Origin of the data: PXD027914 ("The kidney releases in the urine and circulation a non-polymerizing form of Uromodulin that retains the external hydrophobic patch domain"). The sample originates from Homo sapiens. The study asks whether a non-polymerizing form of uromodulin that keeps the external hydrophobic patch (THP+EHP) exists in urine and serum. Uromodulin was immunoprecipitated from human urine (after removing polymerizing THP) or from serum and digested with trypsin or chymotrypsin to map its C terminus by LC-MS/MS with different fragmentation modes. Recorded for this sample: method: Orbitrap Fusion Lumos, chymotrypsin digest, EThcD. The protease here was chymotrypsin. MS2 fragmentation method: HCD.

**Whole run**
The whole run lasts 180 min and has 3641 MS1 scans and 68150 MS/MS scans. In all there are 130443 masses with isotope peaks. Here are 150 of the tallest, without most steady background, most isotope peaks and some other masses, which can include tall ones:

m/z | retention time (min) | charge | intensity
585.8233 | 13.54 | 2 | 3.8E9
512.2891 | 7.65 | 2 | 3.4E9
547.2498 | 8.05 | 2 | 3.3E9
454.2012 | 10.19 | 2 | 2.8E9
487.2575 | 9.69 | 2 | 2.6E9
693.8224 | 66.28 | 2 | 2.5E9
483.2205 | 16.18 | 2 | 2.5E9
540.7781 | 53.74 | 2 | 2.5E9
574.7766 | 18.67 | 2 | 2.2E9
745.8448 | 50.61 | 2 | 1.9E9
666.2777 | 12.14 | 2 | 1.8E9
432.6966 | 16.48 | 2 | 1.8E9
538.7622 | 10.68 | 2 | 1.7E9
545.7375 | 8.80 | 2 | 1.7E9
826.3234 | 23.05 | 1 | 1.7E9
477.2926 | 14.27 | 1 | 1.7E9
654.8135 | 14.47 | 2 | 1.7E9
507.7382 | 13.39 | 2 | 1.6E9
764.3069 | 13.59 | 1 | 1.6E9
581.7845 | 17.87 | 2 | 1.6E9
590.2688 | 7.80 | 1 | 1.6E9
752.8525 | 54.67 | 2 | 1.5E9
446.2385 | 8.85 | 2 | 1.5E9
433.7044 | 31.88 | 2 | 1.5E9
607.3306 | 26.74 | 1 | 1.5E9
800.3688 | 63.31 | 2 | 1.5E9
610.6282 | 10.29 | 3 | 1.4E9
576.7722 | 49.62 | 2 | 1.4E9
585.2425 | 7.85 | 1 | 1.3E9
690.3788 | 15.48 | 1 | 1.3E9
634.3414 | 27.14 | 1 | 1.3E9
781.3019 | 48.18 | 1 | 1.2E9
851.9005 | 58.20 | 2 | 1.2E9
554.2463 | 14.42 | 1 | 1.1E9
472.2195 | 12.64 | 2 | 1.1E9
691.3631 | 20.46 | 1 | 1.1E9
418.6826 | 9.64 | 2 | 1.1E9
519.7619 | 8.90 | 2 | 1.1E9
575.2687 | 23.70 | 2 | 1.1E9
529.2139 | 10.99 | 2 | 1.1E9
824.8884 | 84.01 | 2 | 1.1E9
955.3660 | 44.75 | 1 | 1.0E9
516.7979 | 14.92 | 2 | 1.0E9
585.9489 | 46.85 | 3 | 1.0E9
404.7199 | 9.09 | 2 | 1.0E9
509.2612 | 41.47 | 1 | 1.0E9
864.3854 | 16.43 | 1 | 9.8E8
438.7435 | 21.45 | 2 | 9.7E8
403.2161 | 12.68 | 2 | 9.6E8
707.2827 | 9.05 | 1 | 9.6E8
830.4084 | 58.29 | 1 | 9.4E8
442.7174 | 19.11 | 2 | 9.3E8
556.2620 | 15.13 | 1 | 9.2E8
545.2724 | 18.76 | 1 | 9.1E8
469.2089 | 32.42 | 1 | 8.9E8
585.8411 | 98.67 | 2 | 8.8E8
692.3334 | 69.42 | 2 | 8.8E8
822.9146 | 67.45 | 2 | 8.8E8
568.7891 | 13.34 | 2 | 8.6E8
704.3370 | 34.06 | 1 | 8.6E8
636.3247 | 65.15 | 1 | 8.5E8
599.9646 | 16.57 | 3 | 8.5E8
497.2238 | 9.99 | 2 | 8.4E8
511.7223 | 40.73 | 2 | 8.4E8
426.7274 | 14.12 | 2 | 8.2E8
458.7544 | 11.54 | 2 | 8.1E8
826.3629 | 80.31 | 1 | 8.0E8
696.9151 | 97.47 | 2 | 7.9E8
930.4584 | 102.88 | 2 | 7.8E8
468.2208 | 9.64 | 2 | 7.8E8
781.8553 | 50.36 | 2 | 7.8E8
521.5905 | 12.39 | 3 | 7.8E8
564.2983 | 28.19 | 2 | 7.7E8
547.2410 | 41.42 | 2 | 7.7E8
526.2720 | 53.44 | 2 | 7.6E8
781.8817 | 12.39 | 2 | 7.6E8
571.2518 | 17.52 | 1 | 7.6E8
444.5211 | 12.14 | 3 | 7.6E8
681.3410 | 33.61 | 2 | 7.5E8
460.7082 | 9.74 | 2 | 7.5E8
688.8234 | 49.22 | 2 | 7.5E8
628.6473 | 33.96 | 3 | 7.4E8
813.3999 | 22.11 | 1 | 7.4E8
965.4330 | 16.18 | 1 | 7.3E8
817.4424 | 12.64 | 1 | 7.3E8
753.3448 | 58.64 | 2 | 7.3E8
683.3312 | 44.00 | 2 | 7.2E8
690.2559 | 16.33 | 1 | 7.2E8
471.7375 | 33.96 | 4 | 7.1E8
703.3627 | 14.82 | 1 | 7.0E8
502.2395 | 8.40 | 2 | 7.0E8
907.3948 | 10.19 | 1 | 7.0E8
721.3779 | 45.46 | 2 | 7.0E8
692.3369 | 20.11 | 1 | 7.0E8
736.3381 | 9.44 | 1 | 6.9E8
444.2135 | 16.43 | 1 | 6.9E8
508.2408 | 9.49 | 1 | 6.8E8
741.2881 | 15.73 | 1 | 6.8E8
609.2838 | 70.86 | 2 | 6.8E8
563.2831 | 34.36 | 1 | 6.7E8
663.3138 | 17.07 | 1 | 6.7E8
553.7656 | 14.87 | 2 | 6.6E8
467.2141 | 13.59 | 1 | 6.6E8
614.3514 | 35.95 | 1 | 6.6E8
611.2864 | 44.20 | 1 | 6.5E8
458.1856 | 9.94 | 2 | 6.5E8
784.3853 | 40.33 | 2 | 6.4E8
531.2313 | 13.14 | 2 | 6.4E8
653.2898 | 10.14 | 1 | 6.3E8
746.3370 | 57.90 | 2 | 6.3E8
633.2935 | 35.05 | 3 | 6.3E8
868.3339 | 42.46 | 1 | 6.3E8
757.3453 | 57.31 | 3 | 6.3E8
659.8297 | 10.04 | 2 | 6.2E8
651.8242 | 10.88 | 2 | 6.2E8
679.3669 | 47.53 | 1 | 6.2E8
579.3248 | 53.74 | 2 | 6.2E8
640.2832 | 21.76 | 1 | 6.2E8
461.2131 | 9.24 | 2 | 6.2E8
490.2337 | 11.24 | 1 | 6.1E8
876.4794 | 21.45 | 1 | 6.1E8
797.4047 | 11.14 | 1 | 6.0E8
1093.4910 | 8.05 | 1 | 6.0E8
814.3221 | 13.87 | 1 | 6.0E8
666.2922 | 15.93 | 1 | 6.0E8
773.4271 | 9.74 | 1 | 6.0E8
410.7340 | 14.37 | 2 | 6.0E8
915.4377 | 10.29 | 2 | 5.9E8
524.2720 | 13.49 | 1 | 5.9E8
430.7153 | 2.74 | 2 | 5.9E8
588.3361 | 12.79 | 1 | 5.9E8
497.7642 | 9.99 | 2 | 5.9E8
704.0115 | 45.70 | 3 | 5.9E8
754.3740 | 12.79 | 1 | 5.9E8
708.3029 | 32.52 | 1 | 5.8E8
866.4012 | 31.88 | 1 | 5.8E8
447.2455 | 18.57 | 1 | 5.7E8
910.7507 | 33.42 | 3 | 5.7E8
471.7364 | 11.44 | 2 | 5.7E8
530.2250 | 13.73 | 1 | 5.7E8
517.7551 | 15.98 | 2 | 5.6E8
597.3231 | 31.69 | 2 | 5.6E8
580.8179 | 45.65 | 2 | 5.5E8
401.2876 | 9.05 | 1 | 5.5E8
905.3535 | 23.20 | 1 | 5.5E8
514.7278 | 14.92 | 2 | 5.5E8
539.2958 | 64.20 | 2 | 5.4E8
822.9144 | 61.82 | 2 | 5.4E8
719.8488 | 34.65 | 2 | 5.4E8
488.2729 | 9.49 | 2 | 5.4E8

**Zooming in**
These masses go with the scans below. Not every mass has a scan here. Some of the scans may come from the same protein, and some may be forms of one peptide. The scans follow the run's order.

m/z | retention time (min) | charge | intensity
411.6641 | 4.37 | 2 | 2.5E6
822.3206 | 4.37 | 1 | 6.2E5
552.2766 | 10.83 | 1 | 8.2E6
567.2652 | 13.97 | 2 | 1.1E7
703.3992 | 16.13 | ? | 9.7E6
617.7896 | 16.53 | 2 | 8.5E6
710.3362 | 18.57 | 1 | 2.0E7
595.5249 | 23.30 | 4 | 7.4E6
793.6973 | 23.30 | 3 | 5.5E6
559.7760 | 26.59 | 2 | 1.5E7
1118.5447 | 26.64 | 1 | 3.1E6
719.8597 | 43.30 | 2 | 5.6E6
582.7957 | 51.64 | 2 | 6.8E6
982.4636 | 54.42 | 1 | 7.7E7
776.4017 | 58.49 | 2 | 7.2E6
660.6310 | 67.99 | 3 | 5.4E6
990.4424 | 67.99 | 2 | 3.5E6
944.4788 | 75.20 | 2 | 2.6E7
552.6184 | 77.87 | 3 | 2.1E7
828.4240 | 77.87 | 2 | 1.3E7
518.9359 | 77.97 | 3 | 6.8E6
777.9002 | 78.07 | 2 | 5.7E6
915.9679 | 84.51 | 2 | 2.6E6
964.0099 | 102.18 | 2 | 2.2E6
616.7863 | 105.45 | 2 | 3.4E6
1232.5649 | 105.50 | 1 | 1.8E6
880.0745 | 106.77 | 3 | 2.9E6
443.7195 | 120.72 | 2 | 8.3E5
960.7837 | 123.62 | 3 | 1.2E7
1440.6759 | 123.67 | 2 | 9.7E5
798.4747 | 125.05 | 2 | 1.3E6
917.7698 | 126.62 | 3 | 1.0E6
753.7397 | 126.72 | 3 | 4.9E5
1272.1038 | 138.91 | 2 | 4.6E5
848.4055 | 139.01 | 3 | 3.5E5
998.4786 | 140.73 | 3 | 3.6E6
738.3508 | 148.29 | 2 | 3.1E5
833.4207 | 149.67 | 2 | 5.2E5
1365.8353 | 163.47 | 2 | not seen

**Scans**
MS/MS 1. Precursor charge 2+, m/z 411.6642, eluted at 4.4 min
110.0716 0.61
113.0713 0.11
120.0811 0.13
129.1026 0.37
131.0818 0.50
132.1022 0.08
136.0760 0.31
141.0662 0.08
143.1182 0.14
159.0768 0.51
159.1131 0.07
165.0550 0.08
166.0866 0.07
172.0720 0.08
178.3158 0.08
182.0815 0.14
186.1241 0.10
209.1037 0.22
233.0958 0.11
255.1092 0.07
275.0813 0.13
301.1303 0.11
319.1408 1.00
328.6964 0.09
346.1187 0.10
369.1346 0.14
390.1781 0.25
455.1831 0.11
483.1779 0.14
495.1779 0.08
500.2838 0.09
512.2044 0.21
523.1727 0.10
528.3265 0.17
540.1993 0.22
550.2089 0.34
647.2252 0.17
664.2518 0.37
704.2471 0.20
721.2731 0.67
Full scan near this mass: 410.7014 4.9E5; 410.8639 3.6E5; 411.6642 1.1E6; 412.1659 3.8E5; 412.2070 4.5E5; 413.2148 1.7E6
Candidate: TGNC[Carbamidomethyl]AHY, 99%
Labelled peaks:
imm H: 110.0716
a2: 131.0818
imm Y: 136.0760
b2-H2O: 141.0662
b2: 159.0768
int GN: 172.0720
y1: 182.0815
int AH: 209.1037
b3-H2O: 255.1092
int NC[Carbamidomethyl]: 275.0813
y2-H2O: 301.1303
y2: 319.1408
int NC[Carbamidomethyl]A: 346.1187
int C[Carbamidomethyl]AH: 369.1346
y3: 390.1781
int NC[Carbamidomethyl]AH: 483.1779
y4: 550.2089
y5-NH3: 647.2252
y5: 664.2518
y6-NH3: 704.2471
y6: 721.2731

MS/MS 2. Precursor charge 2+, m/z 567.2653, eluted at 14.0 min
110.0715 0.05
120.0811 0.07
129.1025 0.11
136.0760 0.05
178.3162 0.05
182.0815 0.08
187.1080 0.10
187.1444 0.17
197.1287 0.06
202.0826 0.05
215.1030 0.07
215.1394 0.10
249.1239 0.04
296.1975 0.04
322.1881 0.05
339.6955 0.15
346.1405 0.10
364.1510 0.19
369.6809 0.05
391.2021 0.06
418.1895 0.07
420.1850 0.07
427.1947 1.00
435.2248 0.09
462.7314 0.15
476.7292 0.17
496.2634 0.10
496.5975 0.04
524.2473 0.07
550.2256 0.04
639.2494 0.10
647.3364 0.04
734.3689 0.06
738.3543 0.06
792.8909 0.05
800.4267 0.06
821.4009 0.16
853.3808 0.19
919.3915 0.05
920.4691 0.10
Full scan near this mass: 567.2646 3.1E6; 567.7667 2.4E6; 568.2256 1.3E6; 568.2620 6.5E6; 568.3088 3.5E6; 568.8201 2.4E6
Candidate: TLDRDHDVY, 98%
Labelled peaks:
imm H: 110.0715
imm Y: 136.0760
y1: 182.0815
int DV-CO: 187.1080
a2: 187.1444
b2-H2O: 197.1287
int DV: 215.1030
b2: 215.1394
b6++: 369.6809
b7-H2O++: 418.1895
b7++: 427.1947
b8++: 476.7292
b6: 738.3543
b7: 853.3808
y7: 919.3915

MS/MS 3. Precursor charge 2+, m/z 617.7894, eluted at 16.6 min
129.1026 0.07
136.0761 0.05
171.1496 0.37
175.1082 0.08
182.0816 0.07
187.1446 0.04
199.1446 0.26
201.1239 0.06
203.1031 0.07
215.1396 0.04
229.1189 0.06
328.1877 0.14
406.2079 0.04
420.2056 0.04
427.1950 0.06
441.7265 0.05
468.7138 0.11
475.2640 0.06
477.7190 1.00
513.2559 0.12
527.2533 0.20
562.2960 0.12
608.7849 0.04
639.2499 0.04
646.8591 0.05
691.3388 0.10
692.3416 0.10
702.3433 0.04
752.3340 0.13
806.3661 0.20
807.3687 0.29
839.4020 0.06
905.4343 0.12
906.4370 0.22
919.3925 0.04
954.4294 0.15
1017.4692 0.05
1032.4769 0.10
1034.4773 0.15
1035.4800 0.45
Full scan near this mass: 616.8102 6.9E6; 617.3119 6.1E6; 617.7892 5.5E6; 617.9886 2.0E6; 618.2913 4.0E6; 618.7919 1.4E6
Compared with scan 2, this peptide measures about 101.05 Da heavier. Shared peaks include that scan's y1 and y7. Moved by the same mass, divided by the ion's charge: scan 2's b6 to 839.4020 (b7 here), b6++ to 420.2056 (b7++ here), b7 to 954.4294 (b8 here), b7++ to 477.7190 (b8++ here), b8++ to 527.2533 (b9++ here).
Candidate: TTLDRDHDVY, 99%
Labelled peaks:
imm Y: 136.0761
a2: 175.1082
y1: 182.0816
int TL-CO: 187.1446
int LD-CO: 201.1239
b2: 203.1031
int TL: 215.1396
int LD: 229.1189
b7++: 420.2056
b8-H2O++: 468.7138
b8++: 477.7190
b9++: 527.2533
precursor-H2O++: 608.7849
b6: 702.3433
b7: 839.4020
y7: 919.3925
b8: 954.4294
y8: 1032.4769
b9-H2O: 1035.4800

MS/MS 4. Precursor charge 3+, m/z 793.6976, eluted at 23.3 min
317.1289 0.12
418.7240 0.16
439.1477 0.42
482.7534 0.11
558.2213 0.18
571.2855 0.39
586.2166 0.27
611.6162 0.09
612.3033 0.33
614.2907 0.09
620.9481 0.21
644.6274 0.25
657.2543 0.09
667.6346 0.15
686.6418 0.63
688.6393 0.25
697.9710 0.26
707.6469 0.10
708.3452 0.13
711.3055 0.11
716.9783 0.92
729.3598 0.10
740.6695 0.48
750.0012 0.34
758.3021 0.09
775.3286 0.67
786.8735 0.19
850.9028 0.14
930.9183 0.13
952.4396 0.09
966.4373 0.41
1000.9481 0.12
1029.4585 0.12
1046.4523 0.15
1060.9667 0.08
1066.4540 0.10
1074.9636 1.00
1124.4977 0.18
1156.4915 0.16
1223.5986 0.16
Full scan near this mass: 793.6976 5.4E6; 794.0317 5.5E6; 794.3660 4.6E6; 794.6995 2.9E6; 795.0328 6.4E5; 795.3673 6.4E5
Candidate: RLGEDHKQC[Carbamidomethyl]VPHDQC[Carbamidomethyl]AC[Carbamidomethyl]GVL, 99%
Labelled peaks:
int C[Carbamidomethyl]GV: 317.1289
b7++: 418.7240
b8++: 482.7534
b5: 571.2855
b10++: 612.3033
b6: 708.3452
b12++: 729.3598
b13++: 786.8735
b14++: 850.9028
b15++: 930.9183
b16++: 966.4373
b17++: 1046.4523
b18-NH3++: 1066.4540
b18++: 1074.9636
b19++: 1124.4977
y10: 1156.4915
b10: 1223.5986

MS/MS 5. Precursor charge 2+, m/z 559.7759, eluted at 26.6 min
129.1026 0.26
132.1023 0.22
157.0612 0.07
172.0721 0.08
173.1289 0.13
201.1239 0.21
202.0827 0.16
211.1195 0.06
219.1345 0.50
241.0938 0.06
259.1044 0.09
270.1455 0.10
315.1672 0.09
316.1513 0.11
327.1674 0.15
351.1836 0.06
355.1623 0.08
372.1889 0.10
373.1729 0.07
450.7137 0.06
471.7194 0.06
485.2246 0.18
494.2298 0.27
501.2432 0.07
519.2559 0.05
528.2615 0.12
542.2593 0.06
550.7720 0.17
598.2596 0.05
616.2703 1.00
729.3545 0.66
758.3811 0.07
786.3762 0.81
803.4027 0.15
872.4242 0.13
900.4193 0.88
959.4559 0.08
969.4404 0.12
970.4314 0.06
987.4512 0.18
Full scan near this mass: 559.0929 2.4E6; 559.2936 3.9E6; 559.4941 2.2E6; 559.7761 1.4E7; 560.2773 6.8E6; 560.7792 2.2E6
Candidate: ARN[Deamidated]GTDLGNSL, 95%
Labelled peaks:
y1: 132.1023
int GN: 172.0721
y2-H2O: 201.1239
int NS: 202.0827
b2-NH3: 211.1195
y2: 219.1345
int GNS-H2O: 241.0938
int GNS: 259.1044
y3-H2O: 315.1672
y3-NH3: 316.1513
y4-H2O: 372.1889
y4-NH3: 373.1729
b9++: 450.7137
b10-H2O++: 485.2246
b10++: 494.2298
b5: 501.2432
precursor-H2O++: 550.7720
b6-H2O: 598.2596
b6: 616.2703
b7: 729.3545
a8: 758.3811
b8: 786.3762
a9: 872.4242
b9: 900.4193
a10: 959.4559
b10-H2O: 969.4404
b10-NH3: 970.4314
b10: 987.4512

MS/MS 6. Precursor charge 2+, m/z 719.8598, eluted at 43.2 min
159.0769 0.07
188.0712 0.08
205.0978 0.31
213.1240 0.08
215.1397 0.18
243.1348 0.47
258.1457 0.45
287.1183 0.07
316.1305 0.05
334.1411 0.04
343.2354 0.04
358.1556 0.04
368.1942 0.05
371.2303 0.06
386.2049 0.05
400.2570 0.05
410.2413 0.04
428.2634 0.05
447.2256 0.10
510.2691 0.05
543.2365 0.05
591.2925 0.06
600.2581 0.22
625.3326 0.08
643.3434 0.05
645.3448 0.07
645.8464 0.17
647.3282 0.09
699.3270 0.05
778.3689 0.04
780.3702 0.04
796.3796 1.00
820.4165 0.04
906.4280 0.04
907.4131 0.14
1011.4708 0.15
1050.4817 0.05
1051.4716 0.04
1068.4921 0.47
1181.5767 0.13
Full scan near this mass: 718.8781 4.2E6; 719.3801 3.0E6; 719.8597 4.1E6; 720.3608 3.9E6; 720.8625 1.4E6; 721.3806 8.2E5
Candidate: TGVLGSQPVGGQAHM, 99%
Labelled peaks:
b2: 159.0769
b3: 258.1457
y2: 287.1183
a4: 343.2354
y3: 358.1556
b4: 371.2303
int LGSQ: 386.2049
b5-H2O: 410.2413
int PVGGQA: 510.2691
y5: 543.2365
y12++: 591.2925
y6: 600.2581
b7-H2O: 625.3326
b7: 643.3434
y7: 699.3270
y8: 796.3796
y9-NH3: 907.4131
y10: 1011.4708
y11-H2O: 1050.4817
y11-NH3: 1051.4716
y11: 1068.4921
y12: 1181.5767

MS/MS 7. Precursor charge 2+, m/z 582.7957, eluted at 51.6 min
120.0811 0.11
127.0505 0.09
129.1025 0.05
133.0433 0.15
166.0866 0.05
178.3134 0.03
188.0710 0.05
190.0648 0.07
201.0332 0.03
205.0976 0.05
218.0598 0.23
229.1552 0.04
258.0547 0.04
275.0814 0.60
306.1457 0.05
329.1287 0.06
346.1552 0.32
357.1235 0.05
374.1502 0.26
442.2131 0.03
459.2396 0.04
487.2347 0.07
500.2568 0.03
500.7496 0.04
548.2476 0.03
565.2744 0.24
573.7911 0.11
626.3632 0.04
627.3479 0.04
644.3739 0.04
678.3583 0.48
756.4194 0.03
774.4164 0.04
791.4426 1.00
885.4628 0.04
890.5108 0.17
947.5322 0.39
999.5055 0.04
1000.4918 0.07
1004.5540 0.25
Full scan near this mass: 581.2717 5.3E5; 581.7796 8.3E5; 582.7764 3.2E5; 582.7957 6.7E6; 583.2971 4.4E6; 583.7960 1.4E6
Candidate: C[Carbamidomethyl]GGVIIRENF, 99%
Labelled peaks:
imm F: 120.0811
a1: 133.0433
y1: 166.0866
a2: 190.0648
b2: 218.0598
b3: 275.0814
a4: 346.1552
b4: 374.1502
a5: 459.2396
b5: 487.2347
b9++: 500.2568
y4-NH3: 548.2476
y4: 565.2744
precursor-H2O++: 573.7911
y5: 678.3583
b7: 756.4194
y6-NH3: 774.4164
y6: 791.4426
b8: 885.4628
y7: 890.5108
y8: 947.5322
b9: 999.5055
y9: 1004.5540

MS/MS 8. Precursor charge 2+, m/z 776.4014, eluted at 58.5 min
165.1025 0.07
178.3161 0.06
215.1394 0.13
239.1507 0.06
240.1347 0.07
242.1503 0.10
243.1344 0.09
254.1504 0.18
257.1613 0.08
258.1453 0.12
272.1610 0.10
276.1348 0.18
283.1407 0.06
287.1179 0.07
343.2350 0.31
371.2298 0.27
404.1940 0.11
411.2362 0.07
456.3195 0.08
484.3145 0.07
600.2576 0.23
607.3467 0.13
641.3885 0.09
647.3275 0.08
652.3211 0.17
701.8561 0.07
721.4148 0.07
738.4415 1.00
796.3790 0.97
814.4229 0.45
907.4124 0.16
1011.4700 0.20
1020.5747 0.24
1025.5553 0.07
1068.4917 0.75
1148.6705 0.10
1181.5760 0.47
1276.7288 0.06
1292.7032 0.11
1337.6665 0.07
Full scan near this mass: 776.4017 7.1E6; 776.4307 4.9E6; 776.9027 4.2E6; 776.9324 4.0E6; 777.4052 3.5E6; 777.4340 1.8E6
Against scan 6, the neutral mass is about 113.08 Da heavier. Recurring here: that scan's y2, y6, y8, y10, y11 and y12. Moved by the same mass: scan 6's b2 to 272.1610 (b3 here), b3 to 371.2298 (b4 here), b4 to 484.3145 (b5 here).
Candidate: LTGVLGSQPVGGQAHM, 99%
Labelled peaks:
b2: 215.1394
int TGV-H2O: 240.1347
b3-H2O: 254.1504
int TGV: 258.1453
b3: 272.1610
y2: 287.1179
a4: 343.2350
b4: 371.2298
a5: 456.3195
b5: 484.3145
y6: 600.2576
y8: 796.3790
y9-NH3: 907.4124
y10: 1011.4700
y11: 1068.4917
y12: 1181.5760
y14: 1337.6665

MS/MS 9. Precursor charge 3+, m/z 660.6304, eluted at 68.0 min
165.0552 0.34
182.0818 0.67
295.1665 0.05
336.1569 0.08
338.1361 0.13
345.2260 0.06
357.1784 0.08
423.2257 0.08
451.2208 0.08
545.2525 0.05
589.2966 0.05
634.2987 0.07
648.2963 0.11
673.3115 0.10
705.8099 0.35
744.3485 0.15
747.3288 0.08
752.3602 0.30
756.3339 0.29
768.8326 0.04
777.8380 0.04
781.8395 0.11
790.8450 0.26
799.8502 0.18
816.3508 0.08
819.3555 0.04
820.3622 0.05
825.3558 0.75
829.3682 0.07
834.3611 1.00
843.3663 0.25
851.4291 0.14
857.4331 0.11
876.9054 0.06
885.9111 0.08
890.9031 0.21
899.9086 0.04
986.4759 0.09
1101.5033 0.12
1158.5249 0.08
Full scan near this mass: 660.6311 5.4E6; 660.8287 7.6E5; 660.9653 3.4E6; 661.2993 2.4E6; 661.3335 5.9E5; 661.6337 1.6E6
Candidate: RDC[Carbamidomethyl]LQALEDGHDTSSIY, 99%
Labelled peaks:
y1: 182.0818
y2: 295.1665
y4-H2O: 451.2208
b4: 545.2525
b11++: 648.2963
b5: 673.3115
b12++: 705.8099
b6: 744.3485
b13-H2O++: 747.3288
b13++: 756.3339
b14-H2O++: 790.8450
b14++: 799.8502
b15-H2O++: 834.3611
b15++: 843.3663
b7: 857.4331
b16-H2O++: 890.9031
b16++: 899.9086
b8: 986.4759
b9: 1101.5033
b10: 1158.5249

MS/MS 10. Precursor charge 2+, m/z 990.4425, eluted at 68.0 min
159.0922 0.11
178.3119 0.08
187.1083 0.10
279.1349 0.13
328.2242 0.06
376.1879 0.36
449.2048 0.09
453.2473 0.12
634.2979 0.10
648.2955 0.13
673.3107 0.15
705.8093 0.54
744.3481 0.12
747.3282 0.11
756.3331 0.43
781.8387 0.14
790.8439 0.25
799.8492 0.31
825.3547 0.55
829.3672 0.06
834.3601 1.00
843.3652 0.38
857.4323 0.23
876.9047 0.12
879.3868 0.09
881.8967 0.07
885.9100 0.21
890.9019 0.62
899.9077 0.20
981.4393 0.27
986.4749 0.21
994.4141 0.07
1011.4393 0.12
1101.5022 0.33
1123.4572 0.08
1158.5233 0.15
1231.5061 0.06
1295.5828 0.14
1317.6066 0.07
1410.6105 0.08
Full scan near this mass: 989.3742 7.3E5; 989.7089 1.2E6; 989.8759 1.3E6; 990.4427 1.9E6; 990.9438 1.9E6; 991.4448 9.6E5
Same neutral mass as scan 9, in a different charge state and at about the same time. Recurring here: that scan's b9, b10, b11++, b12++, b13++, b14++, b15++ and b16++.
Candidate: RDC[Carbamidomethyl]LQALEDGHDTSSIY, 99%
Labelled peaks:
b11++: 648.2955
b5: 673.3107
b12++: 705.8093
b6: 744.3481
b13-H2O++: 747.3282
b13++: 756.3331
b14-H2O++: 790.8439
b14++: 799.8492
b15-H2O++: 834.3601
b15++: 843.3652
b7: 857.4323
y8: 879.3868
b16-H2O++: 890.9019
b16++: 899.9077
precursor-H2O++: 981.4393
b8: 986.4749
y9: 994.4141
b9: 1101.5022
y10: 1123.4572
b10: 1158.5233
b11: 1295.5828
b12: 1410.6105

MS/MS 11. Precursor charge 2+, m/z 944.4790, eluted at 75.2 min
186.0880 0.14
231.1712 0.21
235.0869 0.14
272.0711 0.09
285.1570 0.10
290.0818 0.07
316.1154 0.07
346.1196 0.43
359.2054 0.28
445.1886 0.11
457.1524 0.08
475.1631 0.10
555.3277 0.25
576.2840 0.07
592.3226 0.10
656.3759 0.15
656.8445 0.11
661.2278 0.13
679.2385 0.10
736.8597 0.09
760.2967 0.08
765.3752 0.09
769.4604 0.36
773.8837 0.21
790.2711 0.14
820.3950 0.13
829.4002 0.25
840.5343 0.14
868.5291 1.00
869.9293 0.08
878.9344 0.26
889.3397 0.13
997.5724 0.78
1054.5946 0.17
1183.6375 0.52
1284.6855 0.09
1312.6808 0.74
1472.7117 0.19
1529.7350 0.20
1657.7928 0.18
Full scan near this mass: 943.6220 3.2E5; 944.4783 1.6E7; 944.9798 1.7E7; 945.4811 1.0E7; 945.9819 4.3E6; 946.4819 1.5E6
Candidate: TTRPVTLVEGEEC[Carbamidomethyl]GQVL, 99%
Labelled peaks:
int GQ: 186.0880
y2: 231.1712
int EC[Carbamidomethyl]-H2O: 272.0711
int GQV: 285.1570
int EC[Carbamidomethyl]: 290.0818
int EGE: 316.1154
int C[Carbamidomethyl]GQ: 346.1196
b3: 359.2054
int C[Carbamidomethyl]GQV: 445.1886
int EC[Carbamidomethyl]GQ: 475.1631
b5: 555.3277
y5: 576.2840
b11++: 592.3226
b6: 656.3759
b12++: 656.8445
b13++: 736.8597
b14++: 765.3752
b7: 769.4604
b15-H2O++: 820.3950
b15++: 829.4002
a8: 840.5343
b8: 868.5291
b16-H2O++: 869.9293
b16++: 878.9344
b9: 997.5724
b10: 1054.5946
b11: 1183.6375
a12: 1284.6855
b12: 1312.6808
b13: 1472.7117
b14: 1529.7350
b15: 1657.7928

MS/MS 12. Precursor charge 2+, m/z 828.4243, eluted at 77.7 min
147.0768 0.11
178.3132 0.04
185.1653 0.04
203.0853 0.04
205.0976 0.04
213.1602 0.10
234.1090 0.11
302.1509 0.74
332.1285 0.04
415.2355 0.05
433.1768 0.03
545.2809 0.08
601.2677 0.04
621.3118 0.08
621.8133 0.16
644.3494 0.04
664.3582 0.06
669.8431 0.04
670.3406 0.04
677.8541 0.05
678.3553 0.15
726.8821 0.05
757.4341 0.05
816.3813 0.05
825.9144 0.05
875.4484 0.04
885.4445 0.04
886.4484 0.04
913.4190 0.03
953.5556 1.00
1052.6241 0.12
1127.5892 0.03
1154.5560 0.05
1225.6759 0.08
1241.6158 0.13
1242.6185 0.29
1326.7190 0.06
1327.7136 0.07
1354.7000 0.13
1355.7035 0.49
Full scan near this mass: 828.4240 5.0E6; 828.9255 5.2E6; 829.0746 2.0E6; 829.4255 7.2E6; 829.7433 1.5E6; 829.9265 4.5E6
Candidate: TSEKRAPDLQDLPW, 90%
Labelled peaks:
y1: 205.0976
y2: 302.1509
y3: 415.2355
b11++: 621.3118
b12++: 677.8541
b8: 885.4445
b11: 1241.6158
b12: 1354.7000

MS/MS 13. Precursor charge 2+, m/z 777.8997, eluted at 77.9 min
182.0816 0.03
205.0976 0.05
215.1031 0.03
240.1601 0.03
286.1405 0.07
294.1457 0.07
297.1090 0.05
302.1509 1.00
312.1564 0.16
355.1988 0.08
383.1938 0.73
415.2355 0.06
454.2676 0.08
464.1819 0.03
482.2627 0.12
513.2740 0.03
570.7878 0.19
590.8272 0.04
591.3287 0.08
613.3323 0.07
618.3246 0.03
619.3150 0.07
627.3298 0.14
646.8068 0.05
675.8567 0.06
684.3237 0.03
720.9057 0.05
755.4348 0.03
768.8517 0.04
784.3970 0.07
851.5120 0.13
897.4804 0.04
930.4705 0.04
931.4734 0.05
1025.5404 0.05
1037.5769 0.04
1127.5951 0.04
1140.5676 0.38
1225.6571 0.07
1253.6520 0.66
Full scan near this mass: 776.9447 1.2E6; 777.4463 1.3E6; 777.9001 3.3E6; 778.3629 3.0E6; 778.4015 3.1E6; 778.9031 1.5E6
Relative to scan 12, this peptide measures about 101.05 Da lighter. The peaks in common include scan 12's y1, y2 and y3. Shifted by that mass, divided by the ion's charge: that scan's b8 to 784.3970 (b7 here), b11 to 1140.5676 (b10 here), b11++ to 570.7878 (b10++ here), b12 to 1253.6520 (b11 here), b12++ to 627.3298 (b11++ here).
Candidate: SEKRAPDLQDLPW, 99%
Labelled peaks:
y1: 205.0976
y2: 302.1509
y3: 415.2355
b9++: 513.2740
b10++: 570.7878
b11-H2O++: 618.3246
b11++: 627.3298
b12++: 675.8567
b7: 784.3970
b8: 897.4804
b9: 1025.5404
b10: 1140.5676
a11: 1225.6571
b11: 1253.6520

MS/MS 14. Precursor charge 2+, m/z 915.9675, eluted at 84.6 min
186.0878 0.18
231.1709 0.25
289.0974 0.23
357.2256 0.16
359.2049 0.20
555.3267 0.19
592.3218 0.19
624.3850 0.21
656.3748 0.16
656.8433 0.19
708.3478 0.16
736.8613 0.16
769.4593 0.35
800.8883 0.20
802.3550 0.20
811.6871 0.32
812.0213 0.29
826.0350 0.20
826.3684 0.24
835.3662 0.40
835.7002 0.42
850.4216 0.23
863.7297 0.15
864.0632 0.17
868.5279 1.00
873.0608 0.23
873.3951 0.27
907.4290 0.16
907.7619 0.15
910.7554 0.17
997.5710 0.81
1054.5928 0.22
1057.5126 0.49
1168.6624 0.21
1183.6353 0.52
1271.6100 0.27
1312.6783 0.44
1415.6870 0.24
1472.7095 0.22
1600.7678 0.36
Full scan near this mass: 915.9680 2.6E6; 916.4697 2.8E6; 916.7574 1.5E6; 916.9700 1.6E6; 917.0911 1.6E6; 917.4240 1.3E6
Against scan 11, the neutral mass is about 57.02 Da lighter. Shared peaks include that scan's b8, b9, b10, b11, b11++, b12, b12++ and y2. Shifted by that mass, divided by the ion's charge: scan 11's b13 to 1415.6870, b13++ to 708.3478, b14 to 1472.7095, b14++ to 736.8613, b15 to 1600.7678.
Candidate: TTRPVTLVEGEECGQVL, 99%
Labelled peaks:
int GQ: 186.0878
y2: 231.1709
int CGQ: 289.0974
b3: 359.2049
b5: 555.3267
b11++: 592.3218
b6: 656.3748
b12++: 656.8433
b13++: 708.3478
b14++: 736.8613
b7: 769.4593
b15++: 800.8883
b16++: 850.4216
b8: 868.5279
b9: 997.5710
b10: 1054.5928
b11: 1183.6353
b12: 1312.6783
b13: 1415.6870
b14: 1472.7095
b15: 1600.7678

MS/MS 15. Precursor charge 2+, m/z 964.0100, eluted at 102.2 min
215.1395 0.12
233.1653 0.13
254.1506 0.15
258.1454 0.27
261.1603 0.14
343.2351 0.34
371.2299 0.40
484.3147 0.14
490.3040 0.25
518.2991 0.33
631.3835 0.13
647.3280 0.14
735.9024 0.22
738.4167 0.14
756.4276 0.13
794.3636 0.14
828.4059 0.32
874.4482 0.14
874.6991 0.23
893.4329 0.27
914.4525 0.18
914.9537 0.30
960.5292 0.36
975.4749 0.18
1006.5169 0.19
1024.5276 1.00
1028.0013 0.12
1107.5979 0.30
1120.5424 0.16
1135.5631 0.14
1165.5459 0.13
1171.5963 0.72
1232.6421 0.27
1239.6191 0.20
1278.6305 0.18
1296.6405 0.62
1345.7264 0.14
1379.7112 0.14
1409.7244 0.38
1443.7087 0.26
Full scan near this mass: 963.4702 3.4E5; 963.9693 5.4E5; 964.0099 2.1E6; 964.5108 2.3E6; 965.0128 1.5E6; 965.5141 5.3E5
Candidate: FLTGVLGSQPVGGQAHM[Oxidation]VL, 90%
Labelled peaks:
a2: 233.1653
int PVG: 254.1506
int TGV: 258.1454
b2: 261.1603
int LTGV: 371.2299
a5: 490.3040
b5: 518.2991
b6: 631.3835
y8: 828.4059
y10-CH4SO: 960.5292
y10: 1024.5276
y11-NH3: 1135.5631
y13-CH4SO: 1232.6421
y12: 1239.6191
y13-H2O: 1278.6305
y13: 1296.6405
y14-CH4SO: 1345.7264
y14: 1409.7244

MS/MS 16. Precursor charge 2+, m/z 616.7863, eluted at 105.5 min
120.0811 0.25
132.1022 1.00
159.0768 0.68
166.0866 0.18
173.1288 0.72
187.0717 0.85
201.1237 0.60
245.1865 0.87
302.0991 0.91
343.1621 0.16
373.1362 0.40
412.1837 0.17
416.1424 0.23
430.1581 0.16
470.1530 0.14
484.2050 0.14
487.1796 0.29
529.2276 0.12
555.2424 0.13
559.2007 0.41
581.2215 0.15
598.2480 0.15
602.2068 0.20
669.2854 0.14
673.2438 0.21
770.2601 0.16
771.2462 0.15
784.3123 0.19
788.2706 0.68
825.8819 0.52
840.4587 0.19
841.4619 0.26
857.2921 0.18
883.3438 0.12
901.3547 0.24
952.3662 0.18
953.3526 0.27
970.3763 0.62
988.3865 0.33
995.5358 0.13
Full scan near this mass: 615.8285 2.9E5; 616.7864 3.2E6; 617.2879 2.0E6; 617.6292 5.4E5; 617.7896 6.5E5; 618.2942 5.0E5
Candidate: DADAGENDLSLL, 99%
Labelled peaks:
y1: 132.1022
a2: 159.0768
int LS-CO: 173.1288
b2: 187.0717
int LS: 201.1237
y2: 245.1865
b3: 302.0991
int NDL: 343.1621
b4: 373.1362
int GEND: 416.1424
b5: 430.1581
b6: 559.2007
b7: 673.2438
b8-H2O: 770.2601
b8-NH3: 771.2462
b8: 788.2706
b9-H2O: 883.3438
b9: 901.3547
b10-H2O: 970.3763
b10: 988.3865

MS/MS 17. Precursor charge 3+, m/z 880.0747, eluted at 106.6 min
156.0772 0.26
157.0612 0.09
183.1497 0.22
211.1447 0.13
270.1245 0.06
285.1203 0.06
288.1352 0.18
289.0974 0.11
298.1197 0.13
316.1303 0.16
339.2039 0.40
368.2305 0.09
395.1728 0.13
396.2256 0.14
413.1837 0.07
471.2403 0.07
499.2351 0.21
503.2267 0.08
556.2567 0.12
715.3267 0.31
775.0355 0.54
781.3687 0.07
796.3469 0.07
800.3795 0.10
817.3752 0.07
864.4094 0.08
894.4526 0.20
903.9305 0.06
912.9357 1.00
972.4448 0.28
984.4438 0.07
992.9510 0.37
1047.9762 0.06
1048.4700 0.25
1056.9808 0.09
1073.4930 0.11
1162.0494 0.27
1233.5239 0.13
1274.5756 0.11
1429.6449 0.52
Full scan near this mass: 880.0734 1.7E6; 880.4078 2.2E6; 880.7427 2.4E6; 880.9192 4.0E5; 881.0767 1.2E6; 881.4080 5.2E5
Candidate: EWPIQC[Carbamidomethyl]PGAGLPVC[Carbamidomethyl]TPEKDFAEH, 99%
Labelled peaks:
y1: 156.0772
int PI-CO: 183.1497
int PI: 211.1447
y2: 285.1203
a2: 288.1352
int QC[Carbamidomethyl]: 289.0974
b2-H2O: 298.1197
b2: 316.1303
int PIQ: 339.2039
b3-H2O: 395.1728
int PGAGL: 396.2256
b3: 413.1837
int PIQC[Carbamidomethyl]: 499.2351
y4: 503.2267
y12++: 715.3267
y21+++: 775.0355
b6-H2O: 796.3469
y14++: 800.3795
y16++: 864.4094
y17-H2O++: 903.9305
y17++: 912.9357
y8: 972.4448
y18-NH3++: 984.4438
y18++: 992.9510
y19-H2O++: 1047.9762
y19-NH3++: 1048.4700
y19++: 1056.9808
y9: 1073.4930
y21++: 1162.0494
y10: 1233.5239
y12: 1429.6449

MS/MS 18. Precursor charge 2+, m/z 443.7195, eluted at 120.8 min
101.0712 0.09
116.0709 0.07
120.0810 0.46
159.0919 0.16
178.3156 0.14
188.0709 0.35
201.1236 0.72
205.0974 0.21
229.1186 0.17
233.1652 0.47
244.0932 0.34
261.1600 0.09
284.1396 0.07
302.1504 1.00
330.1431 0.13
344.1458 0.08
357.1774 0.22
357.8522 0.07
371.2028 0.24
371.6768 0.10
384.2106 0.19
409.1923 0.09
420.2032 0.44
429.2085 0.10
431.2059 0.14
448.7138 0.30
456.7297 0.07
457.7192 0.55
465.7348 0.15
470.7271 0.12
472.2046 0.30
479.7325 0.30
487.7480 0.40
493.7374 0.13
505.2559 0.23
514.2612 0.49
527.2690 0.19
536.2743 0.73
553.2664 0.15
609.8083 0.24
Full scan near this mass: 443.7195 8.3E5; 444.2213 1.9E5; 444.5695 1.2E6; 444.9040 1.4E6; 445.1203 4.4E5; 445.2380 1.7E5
Compared with scan 13, this peptide measures about 668.36 Da lighter. Shared peaks include that scan's y1 and y2. Shifted by that mass: scan 13's b8 to 229.1186 (b2 here), b9 to 357.1774 (b3 here), b10 to 472.2046 (b4 here).
Candidate: DLQDLPW, 99%
Labelled peaks:
imm Q: 101.0712
imm W: 159.0919
a2: 201.1236
y1: 205.0974
b2: 229.1186
y2-H2O: 284.1396
y2: 302.1504
b3: 357.1774
b4: 472.2046

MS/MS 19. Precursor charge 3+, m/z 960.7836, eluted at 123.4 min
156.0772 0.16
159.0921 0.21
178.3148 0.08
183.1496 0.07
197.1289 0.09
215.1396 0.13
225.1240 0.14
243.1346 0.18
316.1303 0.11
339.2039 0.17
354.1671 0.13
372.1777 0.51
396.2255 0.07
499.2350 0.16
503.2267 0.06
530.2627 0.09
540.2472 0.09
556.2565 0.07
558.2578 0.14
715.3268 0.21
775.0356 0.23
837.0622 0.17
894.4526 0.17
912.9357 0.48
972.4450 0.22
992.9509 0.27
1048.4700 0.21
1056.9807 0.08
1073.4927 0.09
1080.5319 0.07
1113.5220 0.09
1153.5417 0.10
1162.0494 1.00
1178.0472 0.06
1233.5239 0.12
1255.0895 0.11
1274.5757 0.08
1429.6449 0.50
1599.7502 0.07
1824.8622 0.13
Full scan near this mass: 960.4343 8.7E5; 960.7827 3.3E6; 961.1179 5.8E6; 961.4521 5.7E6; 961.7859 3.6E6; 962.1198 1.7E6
Compared with scan 17, this peptide measures about 242.13 Da heavier. Recurring here: scan 17's y9, y10, y12, y12++, y17++, y18++, y19++ and y21++. Moved by the same mass: that scan's b2 to 558.2578 (b4 here).
Candidate: ELEWPIQC[Carbamidomethyl]PGAGLPVC[Carbamidomethyl]TPEKDFAEH, 99%
Labelled peaks:
y1: 156.0772
imm W: 159.0921
int PV: 197.1289
a2: 215.1396
b2-H2O: 225.1240
b2: 243.1346
int EW: 316.1303
int PIQ: 339.2039
b3-H2O: 354.1671
b3: 372.1777
int PGAGL: 396.2255
int PIQC[Carbamidomethyl]: 499.2350
y4: 503.2267
a4: 530.2627
b4-H2O: 540.2472
b4: 558.2578
y12++: 715.3268
y22+++: 837.0622
y17++: 912.9357
y8: 972.4450
y18++: 992.9509
y19-NH3++: 1048.4700
y19++: 1056.9807
y9: 1073.4927
y20++: 1113.5220
b9: 1153.5417
y21++: 1162.0494
y10: 1233.5239
y22++: 1255.0895
y12: 1429.6449
y14: 1599.7502
y17: 1824.8622

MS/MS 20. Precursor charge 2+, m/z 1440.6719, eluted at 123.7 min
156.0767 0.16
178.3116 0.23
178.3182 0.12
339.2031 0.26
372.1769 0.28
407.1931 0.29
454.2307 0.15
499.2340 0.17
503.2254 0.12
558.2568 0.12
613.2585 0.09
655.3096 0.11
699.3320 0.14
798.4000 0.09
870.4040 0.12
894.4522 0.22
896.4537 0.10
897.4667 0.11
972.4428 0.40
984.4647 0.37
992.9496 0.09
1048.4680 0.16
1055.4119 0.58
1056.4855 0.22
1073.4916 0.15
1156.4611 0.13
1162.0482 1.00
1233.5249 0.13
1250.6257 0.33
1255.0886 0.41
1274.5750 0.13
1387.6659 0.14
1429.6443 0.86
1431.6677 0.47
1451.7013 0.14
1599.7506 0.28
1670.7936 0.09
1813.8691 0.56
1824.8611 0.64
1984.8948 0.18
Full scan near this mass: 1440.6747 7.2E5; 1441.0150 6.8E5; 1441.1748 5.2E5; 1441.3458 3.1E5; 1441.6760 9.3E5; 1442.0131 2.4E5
Same neutral mass as scan 19, in a different charge state and at about the same time. Recurring here: that scan's y9, y10, y12, y14, y17, y18++, y21++ and y22++.
Candidate: ELEWPIQC[Carbamidomethyl]PGAGLPVC[Carbamidomethyl]TPEKDFAEH, 99%
Labelled peaks:
y1: 156.0767
int PIQ: 339.2031
b3: 372.1769
int PIQC[Carbamidomethyl]: 499.2340
y4: 503.2254
b4: 558.2568
b5: 655.3096
b7: 896.4537
y8: 972.4428
y18++: 992.9496
y19-NH3++: 1048.4680
b8: 1056.4855
y9: 1073.4916
y21++: 1162.0482
y10: 1233.5249
y22++: 1255.0886
y12: 1429.6443
precursor-H2O++: 1431.6677
b13: 1451.7013
y14: 1599.7506
y15: 1670.7936
y17: 1824.8611
y18: 1984.8948

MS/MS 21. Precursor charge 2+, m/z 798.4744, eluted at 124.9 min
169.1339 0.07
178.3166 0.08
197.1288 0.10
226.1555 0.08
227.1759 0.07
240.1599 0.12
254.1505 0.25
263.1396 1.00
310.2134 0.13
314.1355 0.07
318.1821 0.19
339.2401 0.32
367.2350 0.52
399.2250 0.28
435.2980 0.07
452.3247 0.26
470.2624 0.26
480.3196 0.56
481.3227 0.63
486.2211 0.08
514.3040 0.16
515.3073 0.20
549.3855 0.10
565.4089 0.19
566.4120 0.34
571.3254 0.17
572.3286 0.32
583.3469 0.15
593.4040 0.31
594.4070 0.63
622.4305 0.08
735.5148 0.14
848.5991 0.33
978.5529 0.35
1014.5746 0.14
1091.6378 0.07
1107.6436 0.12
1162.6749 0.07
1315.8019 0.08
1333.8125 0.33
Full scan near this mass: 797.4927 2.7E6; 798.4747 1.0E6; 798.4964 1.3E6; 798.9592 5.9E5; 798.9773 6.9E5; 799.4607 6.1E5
Candidate: LLGKPIILPTDATPF, 90%
Labelled peaks:
b2: 227.1759
y2: 263.1396
int PTD: 314.1355
int KPI: 339.2401
int KPII: 452.3247
int PTDAT: 486.2211
b6: 622.4305
b7: 735.5148
b8: 848.5991
b13-H2O: 1315.8019
b13: 1333.8125

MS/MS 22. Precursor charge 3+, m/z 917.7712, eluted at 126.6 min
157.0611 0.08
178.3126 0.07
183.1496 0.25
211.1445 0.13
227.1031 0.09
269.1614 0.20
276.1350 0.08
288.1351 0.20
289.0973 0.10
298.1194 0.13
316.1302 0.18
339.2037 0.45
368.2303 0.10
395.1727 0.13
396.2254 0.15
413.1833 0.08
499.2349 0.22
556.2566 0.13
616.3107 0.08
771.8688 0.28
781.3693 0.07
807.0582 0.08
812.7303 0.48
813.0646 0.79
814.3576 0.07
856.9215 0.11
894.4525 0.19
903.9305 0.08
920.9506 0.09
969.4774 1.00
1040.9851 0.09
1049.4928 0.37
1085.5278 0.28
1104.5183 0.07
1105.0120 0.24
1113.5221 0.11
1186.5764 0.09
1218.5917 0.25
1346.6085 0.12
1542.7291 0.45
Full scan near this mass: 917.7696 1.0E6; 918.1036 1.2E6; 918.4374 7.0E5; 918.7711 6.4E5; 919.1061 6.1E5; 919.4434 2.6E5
Compared with scan 17, this peptide measures about 113.09 Da heavier. Shared peaks include that scan's b2 and b3. Shifted by that mass: scan 17's y1 to 269.1614 (y2 here), y4 to 616.3107 (y5 here), y8 to 1085.5278 (y9 here), y9 to 1186.5764 (y10 here), y10 to 1346.6085 (y11 here).
Candidate: EWPIQC[Carbamidomethyl]PGAGLPVC[Carbamidomethyl]TPEKDFAEHL, 99%
Labelled peaks:
int PI-CO: 183.1496
int PI: 211.1445
int PE: 227.1031
y2: 269.1614
a2: 288.1351
int QC[Carbamidomethyl]: 289.0973
b2-H2O: 298.1194
b2: 316.1302
int PIQ: 339.2037
b3-H2O: 395.1727
int PGAGL: 396.2254
b3: 413.1833
int PIQC[Carbamidomethyl]: 499.2349
y5: 616.3107
y13++: 771.8688
y22+++: 812.7303
y22+++ iso1: 813.0646
b6: 814.3576
y15++: 856.9215
y17++: 920.9506
y18++: 969.4774
y19-NH3++: 1040.9851
y19++: 1049.4928
y9: 1085.5278
y20-H2O++: 1104.5183
y20-NH3++: 1105.0120
y20++: 1113.5221
y10: 1186.5764
y22++: 1218.5917
y11: 1346.6085
y13: 1542.7291

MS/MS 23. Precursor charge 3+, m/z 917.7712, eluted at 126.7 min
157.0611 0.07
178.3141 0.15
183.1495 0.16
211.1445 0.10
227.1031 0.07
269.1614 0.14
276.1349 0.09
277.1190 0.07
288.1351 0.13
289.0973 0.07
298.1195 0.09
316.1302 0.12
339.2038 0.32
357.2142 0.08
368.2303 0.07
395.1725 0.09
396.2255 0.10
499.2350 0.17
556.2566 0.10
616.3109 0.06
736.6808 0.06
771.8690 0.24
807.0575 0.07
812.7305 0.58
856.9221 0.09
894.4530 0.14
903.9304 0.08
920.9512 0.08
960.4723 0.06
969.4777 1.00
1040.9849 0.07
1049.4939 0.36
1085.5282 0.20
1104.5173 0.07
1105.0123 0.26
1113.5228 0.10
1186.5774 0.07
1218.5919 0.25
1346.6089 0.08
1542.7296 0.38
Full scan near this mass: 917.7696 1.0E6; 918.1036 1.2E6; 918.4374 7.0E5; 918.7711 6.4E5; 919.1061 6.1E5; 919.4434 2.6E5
Same precursor as scan 22 and at about the same time. Recurring here: scan 22's y13++, y15++, y17++, y18++, y19++, y20++, y22++ and y22+++.
Candidate: EWPIQC[Carbamidomethyl]PGAGLPVC[Carbamidomethyl]TPEKDFAEHL, 99%
Labelled peaks:
int PI-CO: 183.1495
int PI: 211.1445
int PE: 227.1031
y2: 269.1614
a2: 288.1351
int QC[Carbamidomethyl]: 289.0973
b2-H2O: 298.1195
b2: 316.1302
int PIQ: 339.2038
b3-H2O: 395.1725
int PGAGL: 396.2255
int PIQC[Carbamidomethyl]: 499.2350
y5: 616.3109
y13++: 771.8690
y22+++: 812.7305
y15++: 856.9221
y17++: 920.9512
y18-H2O++: 960.4723
y18++: 969.4777
y19-NH3++: 1040.9849
y19++: 1049.4939
y9: 1085.5282
y20-H2O++: 1104.5173
y20-NH3++: 1105.0123
y20++: 1113.5228
y10: 1186.5774
y22++: 1218.5919
y11: 1346.6089
y13: 1542.7296

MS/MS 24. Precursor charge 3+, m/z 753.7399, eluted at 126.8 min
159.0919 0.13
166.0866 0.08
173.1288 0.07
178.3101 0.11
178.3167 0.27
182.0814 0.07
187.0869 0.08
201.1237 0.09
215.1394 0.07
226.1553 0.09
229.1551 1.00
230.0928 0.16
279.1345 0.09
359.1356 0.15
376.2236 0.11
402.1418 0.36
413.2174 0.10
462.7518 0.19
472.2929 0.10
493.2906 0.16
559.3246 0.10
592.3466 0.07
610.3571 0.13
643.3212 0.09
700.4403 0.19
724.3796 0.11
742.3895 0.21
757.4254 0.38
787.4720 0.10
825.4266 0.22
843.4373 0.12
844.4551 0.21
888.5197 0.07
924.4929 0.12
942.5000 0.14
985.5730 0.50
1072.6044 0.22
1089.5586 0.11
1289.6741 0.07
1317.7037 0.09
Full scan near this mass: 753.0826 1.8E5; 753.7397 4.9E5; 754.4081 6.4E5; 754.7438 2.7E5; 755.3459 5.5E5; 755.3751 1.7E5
Candidate: unassigned

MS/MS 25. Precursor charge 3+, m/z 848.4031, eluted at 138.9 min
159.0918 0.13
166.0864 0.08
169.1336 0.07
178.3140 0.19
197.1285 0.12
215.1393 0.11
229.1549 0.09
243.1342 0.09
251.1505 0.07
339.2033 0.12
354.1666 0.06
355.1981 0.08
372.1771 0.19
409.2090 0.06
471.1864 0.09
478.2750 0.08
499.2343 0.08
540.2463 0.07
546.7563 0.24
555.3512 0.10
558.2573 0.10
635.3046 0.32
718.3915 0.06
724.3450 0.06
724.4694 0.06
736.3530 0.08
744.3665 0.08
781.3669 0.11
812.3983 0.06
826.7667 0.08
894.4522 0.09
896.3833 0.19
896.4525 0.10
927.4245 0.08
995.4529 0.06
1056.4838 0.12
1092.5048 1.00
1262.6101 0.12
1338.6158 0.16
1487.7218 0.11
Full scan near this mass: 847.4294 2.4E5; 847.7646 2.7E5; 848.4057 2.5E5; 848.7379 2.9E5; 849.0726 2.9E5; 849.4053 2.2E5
Compared with scan 19, this peptide measures about 337.14 Da lighter. The peaks in common include scan 19's b2, b3 and b4. Shifted by that mass: that scan's y4 to 166.0864 (y1 here), y8 to 635.3046 (y5 here), y9 to 736.3530 (y6 here), y10 to 896.3833 (y7 here), y12 to 1092.5048 (y9 here).
Candidate: ELEWPIQC[Carbamidomethyl]PGAGLPVC[Carbamidomethyl]TPEKDF, 99%
Labelled peaks:
imm W: 159.0918
y1: 166.0864
int PV-CO: 169.1336
int PV: 197.1285
a2: 215.1393
b2: 243.1342
int PIQ: 339.2033
b3-H2O: 354.1666
int PEK: 355.1981
b3: 372.1771
y3: 409.2090
int PIQC[Carbamidomethyl]: 499.2343
b4-H2O: 540.2463
y9++: 546.7563
b4: 558.2573
y5: 635.3046
y6: 736.3530
y14++: 744.3665
y7: 896.3833
b7: 896.4525
y8: 995.4529
b8: 1056.4838
y9: 1092.5048
y11: 1262.6101
b12: 1338.6158
y14: 1487.7218

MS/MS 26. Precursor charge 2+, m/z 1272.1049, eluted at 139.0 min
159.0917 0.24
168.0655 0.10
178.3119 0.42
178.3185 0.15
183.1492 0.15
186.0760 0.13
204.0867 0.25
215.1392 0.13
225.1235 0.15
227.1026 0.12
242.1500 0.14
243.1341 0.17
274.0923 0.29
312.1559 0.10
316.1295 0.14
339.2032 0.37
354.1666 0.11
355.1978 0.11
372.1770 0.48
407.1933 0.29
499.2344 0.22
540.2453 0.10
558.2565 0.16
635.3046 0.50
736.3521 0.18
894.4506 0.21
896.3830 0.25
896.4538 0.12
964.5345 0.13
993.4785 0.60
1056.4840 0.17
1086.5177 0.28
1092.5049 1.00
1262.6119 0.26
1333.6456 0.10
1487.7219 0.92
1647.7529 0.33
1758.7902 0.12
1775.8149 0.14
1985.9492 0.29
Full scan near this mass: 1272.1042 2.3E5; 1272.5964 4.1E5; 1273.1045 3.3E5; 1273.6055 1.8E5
Same neutral mass as scan 25, in a different charge state and at about the same time. The peaks in common include scan 25's b7, b8, y5, y6, y7, y9, y11 and y14.
Candidate: ELEWPIQC[Carbamidomethyl]PGAGLPVC[Carbamidomethyl]TPEKDF, 99%
Labelled peaks:
imm W: 159.0917
a2: 215.1392
b2-H2O: 225.1235
int PE: 227.1026
int IQ: 242.1500
b2: 243.1341
int EW: 316.1295
int PIQ: 339.2032
b3-H2O: 354.1666
int PEK: 355.1978
b3: 372.1770
int PIQC[Carbamidomethyl]: 499.2344
b4-H2O: 540.2453
b4: 558.2565
y5: 635.3046
y6: 736.3521
y7: 896.3830
b7: 896.4538
y18++: 993.4785
b8: 1056.4840
y19++: 1086.5177
y9: 1092.5049
y11: 1262.6119
y12: 1333.6456
y14: 1487.7219
y15: 1647.7529
y16-NH3: 1758.7902
y16: 1775.8149
y18: 1985.9492

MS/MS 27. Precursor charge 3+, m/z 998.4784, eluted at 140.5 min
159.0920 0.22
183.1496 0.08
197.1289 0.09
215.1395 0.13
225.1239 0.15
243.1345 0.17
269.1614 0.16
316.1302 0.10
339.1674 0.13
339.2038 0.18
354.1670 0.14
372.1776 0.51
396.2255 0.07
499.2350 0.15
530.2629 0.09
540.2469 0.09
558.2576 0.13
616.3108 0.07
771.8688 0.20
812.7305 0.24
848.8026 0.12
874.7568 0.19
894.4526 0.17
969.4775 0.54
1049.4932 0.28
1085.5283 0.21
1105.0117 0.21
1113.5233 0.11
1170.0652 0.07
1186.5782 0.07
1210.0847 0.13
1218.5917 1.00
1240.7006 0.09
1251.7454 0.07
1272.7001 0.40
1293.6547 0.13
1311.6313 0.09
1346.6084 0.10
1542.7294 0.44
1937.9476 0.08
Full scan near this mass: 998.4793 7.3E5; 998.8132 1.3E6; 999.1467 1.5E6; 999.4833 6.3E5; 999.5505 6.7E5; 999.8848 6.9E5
Against scan 20, this peptide measures about 113.08 Da heavier. The peaks in common include scan 20's b3 and b4. Moved by the same mass: scan 20's y1 to 269.1614 (y2 here), y4 to 616.3108 (y5 here), y8 to 1085.5283 (y9 here), y9 to 1186.5782 (y10 here), y10 to 1346.6084 (y11 here).
Candidate: ELEWPIQC[Carbamidomethyl]PGAGLPVC[Carbamidomethyl]TPEKDFAEHL, 99%
Labelled peaks:
imm W: 159.0920
int PV: 197.1289
a2: 215.1395
b2-H2O: 225.1239
b2: 243.1345
y2: 269.1614
int EW: 316.1302
int PIQ: 339.2038
b3-H2O: 354.1670
b3: 372.1776
int PGAGL: 396.2255
int PIQC[Carbamidomethyl]: 499.2350
a4: 530.2629
b4-H2O: 540.2469
b4: 558.2576
y5: 616.3108
y13++: 771.8688
y23+++: 874.7568
y18++: 969.4775
y19++: 1049.4932
y9: 1085.5283
y20-NH3++: 1105.0117
y20++: 1113.5233
y21++: 1170.0652
y10: 1186.5782
y22-NH3++: 1210.0847
y22++: 1218.5917
y23++: 1311.6313
y11: 1346.6084
y13: 1542.7294
y18: 1937.9476

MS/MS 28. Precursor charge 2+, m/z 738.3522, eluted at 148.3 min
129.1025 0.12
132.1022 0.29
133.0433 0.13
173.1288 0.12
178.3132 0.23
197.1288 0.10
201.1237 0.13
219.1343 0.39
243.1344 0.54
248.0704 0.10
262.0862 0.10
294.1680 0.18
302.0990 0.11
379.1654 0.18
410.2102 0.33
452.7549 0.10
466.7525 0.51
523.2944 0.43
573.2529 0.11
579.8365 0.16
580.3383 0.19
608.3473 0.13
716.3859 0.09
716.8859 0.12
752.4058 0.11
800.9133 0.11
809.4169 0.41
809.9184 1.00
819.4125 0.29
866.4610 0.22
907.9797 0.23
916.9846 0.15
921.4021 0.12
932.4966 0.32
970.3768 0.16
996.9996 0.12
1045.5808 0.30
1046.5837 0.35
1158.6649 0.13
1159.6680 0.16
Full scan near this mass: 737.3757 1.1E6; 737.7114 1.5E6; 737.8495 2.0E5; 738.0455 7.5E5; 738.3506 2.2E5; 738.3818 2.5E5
Candidate: DADAGENDLSLLEL as its M+1 isotope, 50% / something else, 50%
Labelled peaks:
y1: 132.1022
y2-H2O: 243.1344
b3: 302.0990
b10-H2O: 970.3768

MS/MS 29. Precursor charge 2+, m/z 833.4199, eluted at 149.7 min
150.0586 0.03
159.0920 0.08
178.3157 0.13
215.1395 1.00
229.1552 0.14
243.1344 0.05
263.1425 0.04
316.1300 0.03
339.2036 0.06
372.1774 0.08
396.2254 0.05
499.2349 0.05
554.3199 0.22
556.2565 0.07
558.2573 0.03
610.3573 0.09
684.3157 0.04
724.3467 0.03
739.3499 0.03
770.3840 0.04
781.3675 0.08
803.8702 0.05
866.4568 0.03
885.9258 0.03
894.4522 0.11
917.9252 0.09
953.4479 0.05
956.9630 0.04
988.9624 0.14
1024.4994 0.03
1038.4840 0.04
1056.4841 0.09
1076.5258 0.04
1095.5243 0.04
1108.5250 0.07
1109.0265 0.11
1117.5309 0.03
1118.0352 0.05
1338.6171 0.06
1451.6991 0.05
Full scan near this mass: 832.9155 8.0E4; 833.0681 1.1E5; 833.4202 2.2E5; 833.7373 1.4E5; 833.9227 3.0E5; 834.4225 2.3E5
Compared with scan 25, this peptide measures about 877.36 Da lighter. Shared peaks include that scan's b2, b3, b4, b8 and b12. Moved by the same mass: scan 25's y9 to 215.1395 (y2 here), y14 to 610.3573 (y7 here).
Candidate: ELEWPIQC[Carbamidomethyl]PGAGLPV, 99%
Labelled peaks:
imm W: 159.0920
y2: 215.1395
b2: 243.1344
int EW: 316.1300
int PIQ: 339.2036
b3: 372.1774
int PGAGL: 396.2254
int PIQC[Carbamidomethyl]: 499.2349
b4: 558.2573
y7: 610.3573
y8: 770.3840
b8: 1056.4841
b12: 1338.6171
b13: 1451.6991

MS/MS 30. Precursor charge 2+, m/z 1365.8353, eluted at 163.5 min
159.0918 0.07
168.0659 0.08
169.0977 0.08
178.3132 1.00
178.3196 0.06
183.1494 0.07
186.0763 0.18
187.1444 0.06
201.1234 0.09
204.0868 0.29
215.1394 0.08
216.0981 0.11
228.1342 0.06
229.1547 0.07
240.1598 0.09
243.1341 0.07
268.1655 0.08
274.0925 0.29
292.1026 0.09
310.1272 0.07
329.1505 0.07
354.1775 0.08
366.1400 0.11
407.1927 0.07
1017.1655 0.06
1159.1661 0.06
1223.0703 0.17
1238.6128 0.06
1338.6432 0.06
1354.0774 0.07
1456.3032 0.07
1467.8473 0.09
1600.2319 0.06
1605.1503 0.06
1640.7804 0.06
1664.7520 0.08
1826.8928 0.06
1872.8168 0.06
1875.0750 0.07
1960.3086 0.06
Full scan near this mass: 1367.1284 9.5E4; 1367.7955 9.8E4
Candidate: no confident match

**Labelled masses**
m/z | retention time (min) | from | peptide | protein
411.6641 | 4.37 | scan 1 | TGNC[Carbamidomethyl]AHY | ANGPTL2
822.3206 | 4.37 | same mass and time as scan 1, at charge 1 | TGNC[Carbamidomethyl]AHY | ANGPTL2
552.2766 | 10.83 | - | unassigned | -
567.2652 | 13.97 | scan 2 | TLDRDHDVY | ANGPTL2
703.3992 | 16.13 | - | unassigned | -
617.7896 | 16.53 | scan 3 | TTLDRDHDVY | ANGPTL2
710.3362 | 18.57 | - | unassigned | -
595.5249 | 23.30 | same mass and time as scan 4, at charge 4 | RLGEDHKQC[Carbamidomethyl]VPHDQC[Carbamidomethyl]AC[Carbamidomethyl]GVL | PROZ
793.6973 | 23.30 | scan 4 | RLGEDHKQC[Carbamidomethyl]VPHDQC[Carbamidomethyl]AC[Carbamidomethyl]GVL | PROZ
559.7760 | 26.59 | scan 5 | ARN[Deamidated]GTDLGNSL | PROZ
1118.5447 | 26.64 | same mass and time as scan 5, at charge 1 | ARN[Deamidated]GTDLGNSL | PROZ
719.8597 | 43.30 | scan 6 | TGVLGSQPVGGQAHM | PROZ
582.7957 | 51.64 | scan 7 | C[Carbamidomethyl]GGVIIRENF | PROZ
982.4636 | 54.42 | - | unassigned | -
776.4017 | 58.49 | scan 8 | LTGVLGSQPVGGQAHM | PROZ
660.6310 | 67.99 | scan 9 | RDC[Carbamidomethyl]LQALEDGHDTSSIY | ANGPTL2
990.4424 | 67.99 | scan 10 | RDC[Carbamidomethyl]LQALEDGHDTSSIY | ANGPTL2
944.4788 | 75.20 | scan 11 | TTRPVTLVEGEEC[Carbamidomethyl]GQVL | PROZ
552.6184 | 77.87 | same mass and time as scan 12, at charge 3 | TSEKRAPDLQDLPW | PROZ
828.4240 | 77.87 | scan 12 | TSEKRAPDLQDLPW | PROZ
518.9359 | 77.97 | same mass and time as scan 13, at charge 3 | SEKRAPDLQDLPW | PROZ
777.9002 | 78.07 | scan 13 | SEKRAPDLQDLPW | PROZ
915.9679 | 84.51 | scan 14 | TTRPVTLVEGEECGQVL | PROZ
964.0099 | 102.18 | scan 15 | FLTGVLGSQPVGGQAHM[Oxidation]VL | PROZ
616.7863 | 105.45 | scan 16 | DADAGENDLSLL | PROZ
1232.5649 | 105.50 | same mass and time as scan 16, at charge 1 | DADAGENDLSLL | PROZ
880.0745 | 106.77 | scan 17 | EWPIQC[Carbamidomethyl]PGAGLPVC[Carbamidomethyl]TPEKDFAEH | PROZ
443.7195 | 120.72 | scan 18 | DLQDLPW | PROZ
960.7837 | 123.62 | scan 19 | ELEWPIQC[Carbamidomethyl]PGAGLPVC[Carbamidomethyl]TPEKDFAEH | PROZ
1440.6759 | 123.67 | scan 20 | ELEWPIQC[Carbamidomethyl]PGAGLPVC[Carbamidomethyl]TPEKDFAEH | PROZ
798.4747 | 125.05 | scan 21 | LLGKPIILPTDATPF | BPIFB2
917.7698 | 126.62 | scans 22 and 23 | EWPIQC[Carbamidomethyl]PGAGLPVC[Carbamidomethyl]TPEKDFAEHL | PROZ
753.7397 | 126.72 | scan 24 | unassigned | -
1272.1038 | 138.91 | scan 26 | ELEWPIQC[Carbamidomethyl]PGAGLPVC[Carbamidomethyl]TPEKDF | PROZ
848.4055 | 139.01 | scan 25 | ELEWPIQC[Carbamidomethyl]PGAGLPVC[Carbamidomethyl]TPEKDF | PROZ
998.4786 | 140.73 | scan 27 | ELEWPIQC[Carbamidomethyl]PGAGLPVC[Carbamidomethyl]TPEKDFAEHL | PROZ
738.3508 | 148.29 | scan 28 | DADAGENDLSLLEL as its M+1 isotope (uncertain) | PROZ, if the peptide is right
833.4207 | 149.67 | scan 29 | ELEWPIQC[Carbamidomethyl]PGAGLPV | PROZ
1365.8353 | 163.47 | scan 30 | unassigned | -

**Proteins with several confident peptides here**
- Scans 1, 2, 3, 9 and 10: 4 peptides of Angiopoietin-related protein 2 (ANGPTL2, Q9UKU9). These scans cover residues 276-292 and 417-433 of its 493 residues.
- Scans 4, 5, 6, 7, 8, 11, 12, 13, 14, 15, 16, 17, 18, 19, 20, 22, 23, 25, 26, 27 and 29: 17 peptides of Vitamin K-dependent protein Z (PROZ, P22891). These scans cover residues 157-190, 203-212, 254-291, 304-331 and 366-384 of its 400 residues. Scan 28 may belong here too.